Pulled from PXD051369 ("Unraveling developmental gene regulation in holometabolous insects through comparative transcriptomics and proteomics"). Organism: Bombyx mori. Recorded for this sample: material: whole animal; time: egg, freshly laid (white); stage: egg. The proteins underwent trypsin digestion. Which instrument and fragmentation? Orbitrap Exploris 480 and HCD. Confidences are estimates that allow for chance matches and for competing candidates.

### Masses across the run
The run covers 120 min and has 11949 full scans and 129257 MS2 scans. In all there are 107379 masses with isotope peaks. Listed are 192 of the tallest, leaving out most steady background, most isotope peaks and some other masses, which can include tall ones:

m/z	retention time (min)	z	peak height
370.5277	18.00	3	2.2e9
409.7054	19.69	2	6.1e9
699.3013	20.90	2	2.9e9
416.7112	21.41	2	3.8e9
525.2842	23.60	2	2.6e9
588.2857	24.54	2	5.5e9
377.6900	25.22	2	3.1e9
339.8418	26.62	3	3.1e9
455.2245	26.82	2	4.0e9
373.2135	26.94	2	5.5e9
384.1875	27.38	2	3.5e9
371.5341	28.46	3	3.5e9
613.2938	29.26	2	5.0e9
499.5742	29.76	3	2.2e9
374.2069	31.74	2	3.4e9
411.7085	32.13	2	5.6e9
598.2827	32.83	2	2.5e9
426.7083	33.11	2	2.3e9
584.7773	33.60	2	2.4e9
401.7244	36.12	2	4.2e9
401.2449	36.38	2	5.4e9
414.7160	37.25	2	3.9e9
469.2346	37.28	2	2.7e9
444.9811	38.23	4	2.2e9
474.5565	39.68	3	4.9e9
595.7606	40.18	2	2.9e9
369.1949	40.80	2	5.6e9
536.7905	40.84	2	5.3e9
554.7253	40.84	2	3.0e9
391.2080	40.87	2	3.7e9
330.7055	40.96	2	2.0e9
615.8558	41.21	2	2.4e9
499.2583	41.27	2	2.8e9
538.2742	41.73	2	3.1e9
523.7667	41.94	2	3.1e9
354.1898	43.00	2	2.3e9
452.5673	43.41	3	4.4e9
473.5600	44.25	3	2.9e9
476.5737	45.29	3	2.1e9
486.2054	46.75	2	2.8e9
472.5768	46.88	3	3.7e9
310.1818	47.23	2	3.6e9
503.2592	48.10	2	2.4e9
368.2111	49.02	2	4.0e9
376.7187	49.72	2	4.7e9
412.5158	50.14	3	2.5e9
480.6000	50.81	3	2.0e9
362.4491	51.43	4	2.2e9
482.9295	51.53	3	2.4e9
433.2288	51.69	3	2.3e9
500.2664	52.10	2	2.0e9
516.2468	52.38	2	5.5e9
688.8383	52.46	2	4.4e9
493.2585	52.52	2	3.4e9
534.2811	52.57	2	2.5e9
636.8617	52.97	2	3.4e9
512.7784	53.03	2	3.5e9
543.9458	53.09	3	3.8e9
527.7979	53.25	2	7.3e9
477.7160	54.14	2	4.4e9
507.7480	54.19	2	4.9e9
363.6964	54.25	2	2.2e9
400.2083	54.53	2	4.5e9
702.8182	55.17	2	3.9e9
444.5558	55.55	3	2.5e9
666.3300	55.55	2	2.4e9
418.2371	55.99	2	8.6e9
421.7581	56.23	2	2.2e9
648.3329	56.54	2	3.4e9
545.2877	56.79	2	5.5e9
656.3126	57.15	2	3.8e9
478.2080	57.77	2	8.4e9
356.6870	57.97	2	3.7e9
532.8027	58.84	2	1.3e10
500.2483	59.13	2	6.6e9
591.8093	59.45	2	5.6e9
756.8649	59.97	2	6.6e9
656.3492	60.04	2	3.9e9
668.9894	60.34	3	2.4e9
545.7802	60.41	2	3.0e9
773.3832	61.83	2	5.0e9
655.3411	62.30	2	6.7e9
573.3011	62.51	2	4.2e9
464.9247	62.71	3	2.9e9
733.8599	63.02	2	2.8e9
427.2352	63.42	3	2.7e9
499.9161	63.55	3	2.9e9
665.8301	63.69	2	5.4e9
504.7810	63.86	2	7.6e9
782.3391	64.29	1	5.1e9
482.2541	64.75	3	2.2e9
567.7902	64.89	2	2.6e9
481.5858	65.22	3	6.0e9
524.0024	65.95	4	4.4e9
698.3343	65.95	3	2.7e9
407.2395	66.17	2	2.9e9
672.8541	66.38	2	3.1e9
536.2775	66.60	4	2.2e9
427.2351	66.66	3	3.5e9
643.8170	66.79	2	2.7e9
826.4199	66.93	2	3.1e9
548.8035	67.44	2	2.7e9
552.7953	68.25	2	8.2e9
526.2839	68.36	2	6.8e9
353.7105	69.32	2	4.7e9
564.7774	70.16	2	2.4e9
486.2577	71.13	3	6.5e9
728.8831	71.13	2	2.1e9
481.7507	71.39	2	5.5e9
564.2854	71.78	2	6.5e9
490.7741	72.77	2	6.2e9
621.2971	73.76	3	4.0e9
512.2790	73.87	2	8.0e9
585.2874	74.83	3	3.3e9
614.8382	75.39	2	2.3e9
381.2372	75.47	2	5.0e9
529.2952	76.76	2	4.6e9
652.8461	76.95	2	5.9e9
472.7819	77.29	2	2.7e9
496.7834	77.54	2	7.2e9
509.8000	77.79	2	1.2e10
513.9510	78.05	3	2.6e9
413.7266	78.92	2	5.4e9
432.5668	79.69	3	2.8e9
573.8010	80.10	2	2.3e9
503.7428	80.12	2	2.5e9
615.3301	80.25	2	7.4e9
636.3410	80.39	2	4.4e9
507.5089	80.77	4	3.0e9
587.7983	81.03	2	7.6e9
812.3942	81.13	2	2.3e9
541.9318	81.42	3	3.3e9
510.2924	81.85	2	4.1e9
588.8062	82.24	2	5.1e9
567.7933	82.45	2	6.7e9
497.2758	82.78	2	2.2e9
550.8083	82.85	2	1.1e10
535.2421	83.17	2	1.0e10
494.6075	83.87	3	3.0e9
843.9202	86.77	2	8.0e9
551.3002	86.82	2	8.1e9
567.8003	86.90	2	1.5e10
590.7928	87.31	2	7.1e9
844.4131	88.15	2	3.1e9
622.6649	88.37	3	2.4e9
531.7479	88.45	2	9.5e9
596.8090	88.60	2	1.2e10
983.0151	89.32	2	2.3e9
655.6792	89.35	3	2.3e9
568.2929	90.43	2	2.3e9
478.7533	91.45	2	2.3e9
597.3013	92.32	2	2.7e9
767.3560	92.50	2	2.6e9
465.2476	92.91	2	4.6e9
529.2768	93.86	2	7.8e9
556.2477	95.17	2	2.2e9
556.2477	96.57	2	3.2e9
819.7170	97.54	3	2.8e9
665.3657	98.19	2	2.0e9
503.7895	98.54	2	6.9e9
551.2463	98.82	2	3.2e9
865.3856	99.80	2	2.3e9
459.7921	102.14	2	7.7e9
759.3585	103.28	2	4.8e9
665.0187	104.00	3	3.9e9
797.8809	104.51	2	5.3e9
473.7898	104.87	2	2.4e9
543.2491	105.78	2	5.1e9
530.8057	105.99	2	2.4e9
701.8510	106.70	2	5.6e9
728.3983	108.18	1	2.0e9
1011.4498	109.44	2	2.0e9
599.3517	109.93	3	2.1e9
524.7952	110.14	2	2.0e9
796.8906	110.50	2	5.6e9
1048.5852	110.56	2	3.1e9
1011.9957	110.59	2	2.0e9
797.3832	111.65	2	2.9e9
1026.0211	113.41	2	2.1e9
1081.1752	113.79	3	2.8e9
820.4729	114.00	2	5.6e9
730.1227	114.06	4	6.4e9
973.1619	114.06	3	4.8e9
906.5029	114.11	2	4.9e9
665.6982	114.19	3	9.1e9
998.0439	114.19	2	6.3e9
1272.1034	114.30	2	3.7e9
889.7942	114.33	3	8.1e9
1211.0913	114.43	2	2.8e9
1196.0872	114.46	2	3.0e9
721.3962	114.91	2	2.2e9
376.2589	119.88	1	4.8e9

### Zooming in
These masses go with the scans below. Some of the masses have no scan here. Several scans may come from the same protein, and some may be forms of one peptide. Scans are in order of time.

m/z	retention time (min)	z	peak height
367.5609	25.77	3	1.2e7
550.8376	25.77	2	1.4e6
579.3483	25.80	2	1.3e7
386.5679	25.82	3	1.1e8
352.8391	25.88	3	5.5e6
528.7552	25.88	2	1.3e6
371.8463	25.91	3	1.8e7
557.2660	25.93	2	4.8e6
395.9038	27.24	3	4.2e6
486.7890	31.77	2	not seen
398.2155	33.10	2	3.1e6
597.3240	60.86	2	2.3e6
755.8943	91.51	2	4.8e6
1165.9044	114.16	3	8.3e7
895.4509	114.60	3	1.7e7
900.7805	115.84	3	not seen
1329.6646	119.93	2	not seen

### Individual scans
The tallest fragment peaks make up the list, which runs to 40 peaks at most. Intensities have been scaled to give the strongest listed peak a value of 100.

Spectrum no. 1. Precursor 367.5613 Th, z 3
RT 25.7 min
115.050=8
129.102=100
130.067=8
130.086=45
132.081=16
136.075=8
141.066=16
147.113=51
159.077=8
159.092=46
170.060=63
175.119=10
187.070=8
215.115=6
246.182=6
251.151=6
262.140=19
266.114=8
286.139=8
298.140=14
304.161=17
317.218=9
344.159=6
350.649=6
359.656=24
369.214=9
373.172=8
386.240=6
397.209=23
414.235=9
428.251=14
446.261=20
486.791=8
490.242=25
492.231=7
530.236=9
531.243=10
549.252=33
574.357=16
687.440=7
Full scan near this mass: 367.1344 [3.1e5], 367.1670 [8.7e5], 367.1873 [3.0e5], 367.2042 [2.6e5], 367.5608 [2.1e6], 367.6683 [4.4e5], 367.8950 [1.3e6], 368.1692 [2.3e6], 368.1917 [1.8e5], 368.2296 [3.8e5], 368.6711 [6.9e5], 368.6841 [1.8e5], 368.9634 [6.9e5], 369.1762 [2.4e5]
Labelled peaks: 147.113 -> y1, 246.182 -> y2, 317.218 -> y3, 446.261 -> y4, 574.357 -> y5, 687.440 -> y6, 486.791 -> y9^2+, 414.235 -> b4, 428.251 -> b8^2+, 129.102 -> y1-H2O, 130.086 -> y1-NH3, 298.140 -> b3-NH3, 397.209 -> b4-NH3, 386.240 -> a4, 286.139 -> internal GEV
Leading candidate: KGEVIKEAVK - 0.99

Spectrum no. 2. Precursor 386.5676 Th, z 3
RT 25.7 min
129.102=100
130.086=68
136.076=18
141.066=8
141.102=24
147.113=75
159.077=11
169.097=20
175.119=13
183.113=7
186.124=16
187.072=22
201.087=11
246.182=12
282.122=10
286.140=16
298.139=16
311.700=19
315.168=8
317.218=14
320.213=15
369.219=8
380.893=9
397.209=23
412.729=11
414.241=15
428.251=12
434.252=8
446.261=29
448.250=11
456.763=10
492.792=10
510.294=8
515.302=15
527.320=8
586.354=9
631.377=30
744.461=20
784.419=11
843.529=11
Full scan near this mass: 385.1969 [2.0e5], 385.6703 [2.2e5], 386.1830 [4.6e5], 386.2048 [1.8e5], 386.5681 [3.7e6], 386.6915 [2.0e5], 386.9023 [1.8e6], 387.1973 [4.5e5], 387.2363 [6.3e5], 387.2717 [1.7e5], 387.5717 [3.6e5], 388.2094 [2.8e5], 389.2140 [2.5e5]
Relative to scan 1, the neutral mass is about 57.02 Da heavier. The peaks in common include that scan's b4, y1, y2, y3 and y4. Shifted by that mass, divided by the ion's charge: that scan's b8^2+ to 456.763, y5 to 631.377, y6 to 744.461, y9^2+ to 515.302.
Labelled peaks: 147.113 -> y1, 246.182 -> y2, 317.218 -> y3, 446.261 -> y4, 631.377 -> y5, 744.461 -> y6, 843.529 -> y7, 515.302 -> y9^2+, 186.124 -> b2, 315.168 -> b3, 414.241 -> b4, 527.320 -> b5, 456.763 -> b8^2+, 129.102 -> y1-H2O, 130.086 -> y1-NH3, 428.251 -> y4-H2O, 169.097 -> b2-NH3, 298.139 -> b3-NH3, 397.209 -> b4-NH3, 510.294 -> b5-NH3, 412.729 -> b7-NH3^2+, 448.250 -> b8-NH3^2+, 380.893 -> precursor-NH3^3+, 159.077 -> internal GE-CO, 187.072 -> internal GE, 201.087 -> internal EA, 286.140 -> internal GEV
Leading candidate: KGEVIK(+57.02)EAVK - 0.90

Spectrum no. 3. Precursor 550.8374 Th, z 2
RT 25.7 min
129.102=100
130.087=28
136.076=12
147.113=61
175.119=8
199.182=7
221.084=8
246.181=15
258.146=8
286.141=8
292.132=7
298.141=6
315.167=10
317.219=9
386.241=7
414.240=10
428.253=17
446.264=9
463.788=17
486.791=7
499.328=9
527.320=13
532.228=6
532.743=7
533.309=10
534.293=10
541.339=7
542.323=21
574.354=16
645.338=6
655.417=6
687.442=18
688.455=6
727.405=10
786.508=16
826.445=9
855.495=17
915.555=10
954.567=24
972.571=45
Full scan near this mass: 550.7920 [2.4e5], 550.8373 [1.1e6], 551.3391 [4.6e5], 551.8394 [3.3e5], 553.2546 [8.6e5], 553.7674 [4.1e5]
The same neutral mass as scan 1, at another charge and at about the same time. Shared peaks include that scan's b8^2+, y1, y2, y3, y4, y5, y6 and y9^2+.
Labelled peaks: 147.113 -> y1, 246.181 -> y2, 317.219 -> y3, 446.264 -> y4, 574.354 -> y5, 687.442 -> y6, 786.508 -> y7, 915.555 -> y8, 972.571 -> y9, 486.791 -> y9^2+, 315.167 -> b3, 414.240 -> b4, 527.320 -> b5, 655.417 -> b6, 855.495 -> b8, 428.253 -> b8^2+, 954.567 -> b9, 129.102 -> y1-H2O, 130.087 -> y1-NH3, 298.141 -> b3-NH3, 386.241 -> a4, 499.328 -> a5, 542.323 -> precursor-NH3^2+, 258.146 -> internal KE, 286.141 -> internal GEV
Leading candidate: KGEVIKEAVK - 0.99

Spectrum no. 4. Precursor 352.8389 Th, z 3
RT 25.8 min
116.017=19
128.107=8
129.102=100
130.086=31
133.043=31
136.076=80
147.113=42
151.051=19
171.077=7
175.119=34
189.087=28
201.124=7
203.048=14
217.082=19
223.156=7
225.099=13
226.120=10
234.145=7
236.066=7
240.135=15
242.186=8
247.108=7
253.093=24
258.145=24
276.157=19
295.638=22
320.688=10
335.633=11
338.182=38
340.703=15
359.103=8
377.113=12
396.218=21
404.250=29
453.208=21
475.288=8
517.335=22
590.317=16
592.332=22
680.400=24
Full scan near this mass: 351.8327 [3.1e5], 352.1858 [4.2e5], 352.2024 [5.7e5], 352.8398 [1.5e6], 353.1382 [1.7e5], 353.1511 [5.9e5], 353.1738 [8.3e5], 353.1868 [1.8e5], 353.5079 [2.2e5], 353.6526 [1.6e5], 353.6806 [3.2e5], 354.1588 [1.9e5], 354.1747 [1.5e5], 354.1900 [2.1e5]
Labelled peaks: 147.113 -> y1, 276.157 -> y2, 404.250 -> y3, 517.335 -> y4, 680.400 -> y5, 340.703 -> y5^2+, 377.113 -> b3, 129.102 -> y1-H2O, 130.086 -> y1-NH3, 258.145 -> y2-H2O, 396.218 -> y6-H2O^2+, 359.103 -> b3-H2O, 133.043 -> a1, 189.087 -> internal SE-CO, 217.082 -> internal SE, 242.186 -> internal LK, 136.076 -> immonium Y
Leading candidate: C(+57.02)SEYLKEK - 0.99

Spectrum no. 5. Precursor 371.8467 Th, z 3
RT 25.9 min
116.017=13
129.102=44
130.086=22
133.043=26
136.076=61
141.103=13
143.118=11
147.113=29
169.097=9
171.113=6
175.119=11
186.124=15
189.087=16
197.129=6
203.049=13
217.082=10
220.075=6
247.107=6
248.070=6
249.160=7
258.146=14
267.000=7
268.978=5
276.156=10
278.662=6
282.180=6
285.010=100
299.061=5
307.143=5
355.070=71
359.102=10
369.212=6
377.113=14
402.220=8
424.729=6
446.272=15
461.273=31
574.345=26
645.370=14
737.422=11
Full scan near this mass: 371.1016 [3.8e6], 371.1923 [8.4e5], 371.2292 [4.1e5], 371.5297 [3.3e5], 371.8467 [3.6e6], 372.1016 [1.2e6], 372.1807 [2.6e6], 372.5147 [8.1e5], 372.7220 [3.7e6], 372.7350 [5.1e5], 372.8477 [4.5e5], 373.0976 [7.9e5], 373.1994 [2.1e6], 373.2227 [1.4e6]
Relative to scan 4, the neutral mass is about 57.02 Da heavier. Shared peaks include scan 4's b3, y1 and y2. Moved by the same mass, divided by the ion's charge: scan 4's y3 to 461.273, y5 to 737.422, y5^2+ to 369.212.
Labelled peaks: 147.113 -> y1, 276.156 -> y2, 461.273 -> y3, 737.422 -> y5, 369.212 -> y5^2+, 248.070 -> b2, 377.113 -> b3, 129.102 -> y1-H2O, 130.086 -> y1-NH3, 258.146 -> y2-H2O, 424.729 -> y6-H2O^2+, 359.102 -> b3-H2O, 133.043 -> a1, 220.075 -> a2, 136.076 -> immonium Y
Leading candidate: C(+57.02)SEYLK(+57.02)EK - 0.75

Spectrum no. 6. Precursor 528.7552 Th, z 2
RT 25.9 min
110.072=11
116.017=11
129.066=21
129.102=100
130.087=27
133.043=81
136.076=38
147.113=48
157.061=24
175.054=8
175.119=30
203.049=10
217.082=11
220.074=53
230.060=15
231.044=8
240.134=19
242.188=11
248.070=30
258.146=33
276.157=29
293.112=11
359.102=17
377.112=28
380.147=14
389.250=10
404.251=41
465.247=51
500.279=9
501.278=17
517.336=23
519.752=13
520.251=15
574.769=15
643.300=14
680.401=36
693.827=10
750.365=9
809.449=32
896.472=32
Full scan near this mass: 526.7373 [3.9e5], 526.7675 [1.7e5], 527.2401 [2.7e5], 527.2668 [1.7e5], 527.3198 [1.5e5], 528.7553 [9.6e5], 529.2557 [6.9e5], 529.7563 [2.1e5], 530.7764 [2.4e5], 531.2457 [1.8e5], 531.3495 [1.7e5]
Same neutral mass as scan 4, at another charge and at about the same time. Shared peaks include that scan's b3, y1, y2, y3, y4 and y5.
Labelled peaks: 147.113 -> y1, 276.157 -> y2, 404.251 -> y3, 517.336 -> y4, 680.401 -> y5, 809.449 -> y6, 896.472 -> y7, 248.070 -> b2, 377.112 -> b3, 129.102 -> y1-H2O, 130.087 -> y1-NH3, 258.146 -> y2-H2O, 230.060 -> b2-H2O, 359.102 -> b3-H2O, 133.043 -> a1, 220.074 -> a2, 519.752 -> precursor-H2O^2+, 520.251 -> precursor-NH3^2+, 217.082 -> internal SE, 242.188 -> internal LK, 293.112 -> internal EY, 380.147 -> internal SEY, 136.076 -> immonium Y
Leading candidate: C(+57.02)SEYLKEK - 0.99

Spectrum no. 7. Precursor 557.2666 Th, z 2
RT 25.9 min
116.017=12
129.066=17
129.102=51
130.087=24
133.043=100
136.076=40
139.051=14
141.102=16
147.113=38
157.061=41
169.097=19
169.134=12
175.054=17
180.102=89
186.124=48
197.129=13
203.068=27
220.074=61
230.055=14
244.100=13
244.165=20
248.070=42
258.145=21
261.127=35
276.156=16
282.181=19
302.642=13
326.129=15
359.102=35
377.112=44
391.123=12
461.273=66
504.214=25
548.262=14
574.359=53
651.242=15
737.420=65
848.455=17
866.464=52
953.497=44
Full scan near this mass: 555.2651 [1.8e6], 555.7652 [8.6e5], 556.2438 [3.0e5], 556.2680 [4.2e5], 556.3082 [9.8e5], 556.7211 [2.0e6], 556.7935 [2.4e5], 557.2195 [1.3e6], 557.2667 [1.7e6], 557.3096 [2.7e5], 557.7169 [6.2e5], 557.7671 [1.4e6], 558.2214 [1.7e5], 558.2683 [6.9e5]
Against scan 6, the neutral mass is about 57.02 Da heavier. Recurring here: that scan's b2, b3, y1 and y2. Moved by the same mass: scan 6's y3 to 461.273, y4 to 574.359, y5 to 737.420, y6 to 866.464, y7 to 953.497.
Labelled peaks: 147.113 -> y1, 276.156 -> y2, 461.273 -> y3, 574.359 -> y4, 737.420 -> y5, 866.464 -> y6, 953.497 -> y7, 248.070 -> b2, 377.112 -> b3, 129.102 -> y1-H2O, 130.087 -> y1-NH3, 258.145 -> y2-H2O, 848.455 -> y6-H2O, 359.102 -> b3-H2O, 133.043 -> a1, 220.074 -> a2, 548.262 -> precursor-H2O^2+, 136.076 -> immonium Y
Leading candidate: C(+57.02)SEYLK(+57.02)EK - 0.75

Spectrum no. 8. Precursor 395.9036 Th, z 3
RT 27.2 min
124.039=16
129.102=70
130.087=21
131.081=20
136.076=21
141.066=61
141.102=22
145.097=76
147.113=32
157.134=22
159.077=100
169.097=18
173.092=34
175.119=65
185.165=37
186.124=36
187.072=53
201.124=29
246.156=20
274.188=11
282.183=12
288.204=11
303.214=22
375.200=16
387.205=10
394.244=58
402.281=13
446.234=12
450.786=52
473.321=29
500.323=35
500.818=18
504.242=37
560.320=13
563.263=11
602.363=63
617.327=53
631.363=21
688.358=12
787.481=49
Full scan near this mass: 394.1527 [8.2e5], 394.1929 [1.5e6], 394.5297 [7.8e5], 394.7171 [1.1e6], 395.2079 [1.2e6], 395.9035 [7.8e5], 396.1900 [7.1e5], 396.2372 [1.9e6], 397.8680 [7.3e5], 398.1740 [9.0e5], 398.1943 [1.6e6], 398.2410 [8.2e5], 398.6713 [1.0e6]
Labelled peaks: 175.119 -> y1, 303.214 -> y2, 402.281 -> y3, 473.321 -> y4, 602.363 -> y5, 787.481 -> y6, 394.244 -> y6^2+, 450.786 -> y7^2+, 500.323 -> y8^2+, 187.072 -> b2, 159.077 -> a2
Leading candidate: GEVIK(+57.02)EAVKR - 0.90

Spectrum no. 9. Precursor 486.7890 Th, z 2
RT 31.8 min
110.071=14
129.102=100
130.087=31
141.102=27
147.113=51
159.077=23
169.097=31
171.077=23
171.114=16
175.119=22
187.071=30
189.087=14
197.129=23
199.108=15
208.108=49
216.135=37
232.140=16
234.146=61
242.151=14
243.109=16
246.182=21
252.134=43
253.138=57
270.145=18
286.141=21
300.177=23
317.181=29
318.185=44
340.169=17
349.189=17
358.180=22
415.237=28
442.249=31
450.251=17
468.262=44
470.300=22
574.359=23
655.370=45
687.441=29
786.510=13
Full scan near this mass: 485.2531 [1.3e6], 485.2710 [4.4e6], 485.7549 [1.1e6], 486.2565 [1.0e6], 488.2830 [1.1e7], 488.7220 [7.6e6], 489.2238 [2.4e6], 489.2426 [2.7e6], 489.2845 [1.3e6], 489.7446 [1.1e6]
Compared with scan 3, the neutral mass is about 128.10 Da lighter. Recurring here: that scan's y1, y2, y5, y6 and y7. Shifted by that mass: scan 3's b3 to 187.071 (b2 here), b4 to 286.141 (b3 here).
Labelled peaks: 147.113 -> y1, 246.182 -> y2, 574.359 -> y5, 687.441 -> y6, 786.510 -> y7, 187.071 -> b2, 286.141 -> b3, 129.102 -> y1-H2O, 130.087 -> y1-NH3, 159.077 -> a2, 470.300 -> internal EVIK
Leading candidate: GEVIKEAVK - 0.99

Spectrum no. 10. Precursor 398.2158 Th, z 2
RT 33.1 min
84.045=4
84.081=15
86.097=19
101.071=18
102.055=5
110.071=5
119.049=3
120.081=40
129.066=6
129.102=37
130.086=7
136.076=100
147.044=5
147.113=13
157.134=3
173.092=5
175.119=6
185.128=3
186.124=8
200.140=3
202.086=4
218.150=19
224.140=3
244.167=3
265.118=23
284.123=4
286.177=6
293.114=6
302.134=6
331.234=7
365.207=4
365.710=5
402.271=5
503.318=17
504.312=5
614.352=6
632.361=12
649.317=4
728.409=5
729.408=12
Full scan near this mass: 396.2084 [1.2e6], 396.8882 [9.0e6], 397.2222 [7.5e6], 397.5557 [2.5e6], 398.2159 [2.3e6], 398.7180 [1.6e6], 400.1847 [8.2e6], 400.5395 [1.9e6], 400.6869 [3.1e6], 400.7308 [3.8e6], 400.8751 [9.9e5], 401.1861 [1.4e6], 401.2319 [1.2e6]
Labelled peaks: 147.113 -> y1, 218.150 -> y2, 331.234 -> y3, 402.271 -> y4, 503.318 -> y5, 632.361 -> y6, 293.114 -> b2, 649.317 -> b6, 129.102 -> y1-H2O, 130.086 -> y1-NH3, 200.140 -> y2-H2O, 614.352 -> y6-H2O, 265.118 -> a2, 157.134 -> internal AI-CO, 173.092 -> internal TA, 185.128 -> internal AI, 284.123 -> internal ETA-H2O, 286.177 -> internal TAI, 302.134 -> internal ETA, 84.045 -> immonium E-H2O, 84.081 -> immonium K-NH3, 86.097 -> immonium L/I, 102.055 -> immonium E, 136.076 -> immonium Y
Leading candidate: YETAIAK - 0.99

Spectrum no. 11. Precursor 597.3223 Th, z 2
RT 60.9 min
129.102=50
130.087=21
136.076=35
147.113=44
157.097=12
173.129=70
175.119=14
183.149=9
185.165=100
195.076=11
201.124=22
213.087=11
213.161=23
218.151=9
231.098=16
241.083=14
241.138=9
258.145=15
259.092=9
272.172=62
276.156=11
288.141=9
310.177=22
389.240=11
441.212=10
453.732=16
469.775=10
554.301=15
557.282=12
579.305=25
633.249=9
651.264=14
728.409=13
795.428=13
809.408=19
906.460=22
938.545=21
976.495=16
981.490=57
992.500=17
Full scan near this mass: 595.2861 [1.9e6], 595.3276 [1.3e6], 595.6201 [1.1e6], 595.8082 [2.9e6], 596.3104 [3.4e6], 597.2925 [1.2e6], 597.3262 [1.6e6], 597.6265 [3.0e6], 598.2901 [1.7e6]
Labelled peaks: 147.113 -> y1, 218.151 -> y2, 795.428 -> y7, 981.490 -> y9, 213.161 -> b2, 976.495 -> b9, 129.102 -> y1-H2O, 130.087 -> y1-NH3, 201.124 -> y2-NH3, 906.460 -> y8-H2O, 453.732 -> y8-H2O^2+, 185.165 -> a2, 213.087 -> internal ET-H2O, 231.098 -> internal ET, 136.076 -> immonium Y
Leading candidate: VIGEYETAIAK - 0.65

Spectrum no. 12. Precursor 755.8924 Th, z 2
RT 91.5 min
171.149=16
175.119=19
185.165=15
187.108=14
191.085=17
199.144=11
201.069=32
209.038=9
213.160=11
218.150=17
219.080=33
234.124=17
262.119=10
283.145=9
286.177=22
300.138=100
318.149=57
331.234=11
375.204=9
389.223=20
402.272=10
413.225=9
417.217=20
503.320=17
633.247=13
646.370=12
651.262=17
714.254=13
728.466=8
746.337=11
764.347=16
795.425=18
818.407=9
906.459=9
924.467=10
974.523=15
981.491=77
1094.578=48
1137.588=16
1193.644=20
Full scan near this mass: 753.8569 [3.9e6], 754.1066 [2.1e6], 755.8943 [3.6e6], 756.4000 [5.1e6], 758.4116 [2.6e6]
Against scan 10, the neutral mass is about 715.35 Da heavier. Recurring here: scan 10's y2, y3, y4 and y5.
Labelled peaks: 218.150 -> y2, 331.234 -> y3, 402.272 -> y4, 503.320 -> y5, 795.425 -> y7, 924.467 -> y8, 981.491 -> y9, 1094.578 -> y10, 1193.644 -> y11, 219.080 -> b2, 318.149 -> b3, 417.217 -> b4, 906.459 -> y8-H2O, 201.069 -> b2-H2O, 300.138 -> b3-H2O, 191.085 -> a2, 389.223 -> a4, 171.149 -> internal VV-CO, 185.165 -> internal VI-CO, 187.108 -> internal SV, 199.144 -> internal VV, 213.160 -> internal VI, 286.177 -> internal SVV
Leading candidate: MSVVIGEYETAIAK - 0.99

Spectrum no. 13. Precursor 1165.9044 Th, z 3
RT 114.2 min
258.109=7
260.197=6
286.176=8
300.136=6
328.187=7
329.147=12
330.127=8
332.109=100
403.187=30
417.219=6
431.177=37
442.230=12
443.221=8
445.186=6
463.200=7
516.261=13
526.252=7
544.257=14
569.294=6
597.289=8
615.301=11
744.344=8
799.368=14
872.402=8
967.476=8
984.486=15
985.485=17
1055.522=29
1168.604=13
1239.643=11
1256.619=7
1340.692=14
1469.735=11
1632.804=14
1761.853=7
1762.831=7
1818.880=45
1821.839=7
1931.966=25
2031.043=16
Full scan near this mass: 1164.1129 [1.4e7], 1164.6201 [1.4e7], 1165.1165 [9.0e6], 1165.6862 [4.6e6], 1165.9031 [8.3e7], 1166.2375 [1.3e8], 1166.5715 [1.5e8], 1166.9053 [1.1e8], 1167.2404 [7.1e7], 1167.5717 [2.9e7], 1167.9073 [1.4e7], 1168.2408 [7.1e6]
Labelled peaks: 260.197 -> y2, 799.368 -> y6, 984.486 -> y7, 1055.522 -> y8, 1168.604 -> y9, 1239.643 -> y10, 1340.692 -> y11, 1469.735 -> y12, 1632.804 -> y13, 1761.853 -> y14, 332.109 -> b3, 431.177 -> b4, 544.257 -> b5, 615.301 -> b6, 744.344 -> b7, 872.402 -> b8, 985.485 -> b9, 526.252 -> b5-H2O, 597.289 -> b6-H2O, 967.476 -> b9-H2O, 403.187 -> a4, 258.109 -> internal EQ, 286.176 -> internal SVV, 328.187 -> internal DVL, 329.147 -> internal AEQ, 417.219 -> internal MSVV, 442.230 -> internal LAEQ
Leading candidate: TDDVLAEQLYMSVVIGEYETAIAK(+57.02)C(+57.02)SEYLK - 0.90

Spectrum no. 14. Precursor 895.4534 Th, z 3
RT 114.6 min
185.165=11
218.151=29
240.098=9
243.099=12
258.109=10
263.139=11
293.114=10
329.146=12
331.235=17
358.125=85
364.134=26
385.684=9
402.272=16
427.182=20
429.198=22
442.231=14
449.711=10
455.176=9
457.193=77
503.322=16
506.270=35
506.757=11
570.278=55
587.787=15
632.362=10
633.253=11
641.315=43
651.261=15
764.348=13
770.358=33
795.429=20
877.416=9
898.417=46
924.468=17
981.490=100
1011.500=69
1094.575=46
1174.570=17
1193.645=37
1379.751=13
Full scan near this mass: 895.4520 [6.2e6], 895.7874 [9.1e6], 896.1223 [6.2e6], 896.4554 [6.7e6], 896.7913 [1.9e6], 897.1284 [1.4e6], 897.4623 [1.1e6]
Against scan 12, the neutral mass is about 1173.57 Da heavier. The peaks in common include that scan's y3, y4, y5, y7, y8, y9, y10 and y11.
Labelled peaks: 218.151 -> y2, 331.235 -> y3, 402.272 -> y4, 503.322 -> y5, 632.362 -> y6, 795.429 -> y7, 924.468 -> y8, 981.490 -> y9, 1094.575 -> y10, 1193.645 -> y11, 1379.751 -> y13, 243.099 -> b2, 358.125 -> b3, 457.193 -> b4, 570.278 -> b5, 641.315 -> b6, 770.358 -> b7, 898.417 -> b8, 1011.500 -> b9, 1174.570 -> b10, 429.198 -> a4, 240.098 -> internal EQ-H2O, 258.109 -> internal EQ, 293.114 -> internal EY, 329.146 -> internal AEQ, 442.231 -> internal LAEQ
Leading candidate: (+26.02)-TDDVLAEQLYMSVVIGEYETAIAK - 0.90

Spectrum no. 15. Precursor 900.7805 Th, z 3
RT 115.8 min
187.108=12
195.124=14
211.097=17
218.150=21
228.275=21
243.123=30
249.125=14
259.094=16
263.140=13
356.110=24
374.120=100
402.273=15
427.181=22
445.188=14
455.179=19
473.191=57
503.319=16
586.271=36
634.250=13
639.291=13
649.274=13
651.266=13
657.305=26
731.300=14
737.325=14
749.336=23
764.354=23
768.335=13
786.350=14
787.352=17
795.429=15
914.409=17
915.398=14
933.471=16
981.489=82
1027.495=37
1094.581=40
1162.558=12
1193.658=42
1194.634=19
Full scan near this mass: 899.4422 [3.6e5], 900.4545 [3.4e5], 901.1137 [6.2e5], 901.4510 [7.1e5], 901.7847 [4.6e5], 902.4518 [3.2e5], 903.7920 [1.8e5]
Compared with scan 14, this peptide measures about 15.98 Da heavier. Recurring here: scan 14's y2, y4, y5, y7, y9, y10 and y11. Moved by the same mass: that scan's b5 to 586.271, b6 to 657.305, b7 to 786.350, b8 to 914.409, b9 to 1027.495.
Labelled peaks: 218.150 -> y2, 402.273 -> y4, 503.319 -> y5, 795.429 -> y7, 981.489 -> y9, 1094.581 -> y10, 1193.658 -> y11, 259.094 -> b2, 374.120 -> b3, 473.191 -> b4, 586.271 -> b5, 657.305 -> b6, 786.350 -> b7, 914.409 -> b8, 1027.495 -> b9, 356.110 -> b3-H2O, 455.179 -> b4-H2O, 639.291 -> b6-H2O, 768.335 -> b7-H2O, 187.108 -> internal SV
Leading candidate: (+42.01)-TDDVLAEQLYMSVVIGEYETAIAK - 0.85

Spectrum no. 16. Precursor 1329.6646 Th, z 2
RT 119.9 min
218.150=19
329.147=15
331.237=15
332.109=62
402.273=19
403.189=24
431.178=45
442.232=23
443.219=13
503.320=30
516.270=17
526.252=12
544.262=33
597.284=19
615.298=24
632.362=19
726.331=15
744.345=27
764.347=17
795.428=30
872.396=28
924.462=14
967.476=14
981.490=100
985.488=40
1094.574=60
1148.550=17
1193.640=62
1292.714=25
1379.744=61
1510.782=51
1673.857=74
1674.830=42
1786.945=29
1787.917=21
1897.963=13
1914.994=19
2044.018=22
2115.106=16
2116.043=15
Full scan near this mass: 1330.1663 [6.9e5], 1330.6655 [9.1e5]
Relative to scan 14, the neutral mass is about 26.02 Da lighter. The peaks in common include scan 14's y5, y6, y7, y8, y9, y10, y11 and y13. Moved by the same mass: scan 14's b3 to 332.109, b4 to 431.178, b5 to 544.262, b6 to 615.298, b7 to 744.345.
Labelled peaks: 218.150 -> y2, 331.237 -> y3, 402.273 -> y4, 503.320 -> y5, 632.362 -> y6, 795.428 -> y7, 924.462 -> y8, 981.490 -> y9, 1094.574 -> y10, 1193.640 -> y11, 1292.714 -> y12, 1379.744 -> y13, 1510.782 -> y14, 1673.857 -> y15, 1786.945 -> y16, 1914.994 -> y17, 2044.018 -> y18, 2115.106 -> y19, 332.109 -> b3, 431.178 -> b4, 544.262 -> b5, 615.298 -> b6, 744.345 -> b7, 872.396 -> b8, 985.488 -> b9, 1148.550 -> b10, 1897.963 -> y17-NH3, 526.252 -> b5-H2O, 597.284 -> b6-H2O, 726.331 -> b7-H2O, 967.476 -> b9-H2O, 516.270 -> a5, 329.147 -> internal AEQ, 442.232 -> internal LAEQ
Leading candidate: TDDVLAEQLYMSVVIGEYETAIAK - 0.99

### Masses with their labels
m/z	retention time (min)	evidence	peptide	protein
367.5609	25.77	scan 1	KGEVIKEAVK	Low molecular mass lipoprotein PBMHP-6 (P09334)
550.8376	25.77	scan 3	KGEVIKEAVK	Low molecular mass lipoprotein PBMHP-6 (P09334)
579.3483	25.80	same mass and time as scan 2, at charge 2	KGEVIK(+57.02)EAVK	Low molecular mass lipoprotein PBMHP-6 (P09334)
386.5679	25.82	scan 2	KGEVIK(+57.02)EAVK	Low molecular mass lipoprotein PBMHP-6 (P09334)
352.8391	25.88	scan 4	C(+57.02)SEYLKEK	Low molecular mass lipoprotein PBMHP-6 (P09334)
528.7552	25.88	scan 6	C(+57.02)SEYLKEK	Low molecular mass lipoprotein PBMHP-6 (P09334)
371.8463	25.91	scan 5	C(+57.02)SEYLK(+57.02)EK (uncertain)	Low molecular mass lipoprotein PBMHP-6 (P09334), if the peptide is right
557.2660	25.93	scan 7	C(+57.02)SEYLK(+57.02)EK (uncertain)	Low molecular mass lipoprotein PBMHP-6 (P09334), if the peptide is right
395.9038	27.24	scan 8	GEVIK(+57.02)EAVKR	Low molecular mass lipoprotein PBMHP-6 (P09334)
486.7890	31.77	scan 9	GEVIKEAVK	Low molecular mass lipoprotein PBMHP-6 (P09334)
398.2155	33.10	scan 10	YETAIAK	Low molecular mass lipoprotein PBMHP-6 (P09334)
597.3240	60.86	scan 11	VIGEYETAIAK (uncertain)	Low molecular mass lipoprotein PBMHP-6 (P09334), if the peptide is right
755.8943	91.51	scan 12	MSVVIGEYETAIAK	Low molecular mass lipoprotein PBMHP-6 (P09334)
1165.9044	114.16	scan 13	TDDVLAEQLYMSVVIGEYETAIAK(+57.02)C(+57.02)SEYLK	Low molecular mass lipoprotein PBMHP-6 (P09334)
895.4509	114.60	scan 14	(+26.02)-TDDVLAEQLYMSVVIGEYETAIAK	Low molecular mass lipoprotein PBMHP-6 (P09334)
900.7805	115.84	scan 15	(+42.01)-TDDVLAEQLYMSVVIGEYETAIAK	Low molecular mass lipoprotein PBMHP-6 (P09334)
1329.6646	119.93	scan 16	TDDVLAEQLYMSVVIGEYETAIAK	Low molecular mass lipoprotein PBMHP-6 (P09334)

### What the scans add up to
- Scans 1, 2, 3, 4, 6, 8, 9, 10, 12, 13, 14, 15 and 16: 8 peptides of Low molecular mass lipoprotein PBMHP-6 (P09334). These scans cover residues 25-67 of its 256 residues. Scans 5, 7 and 11 may belong here too.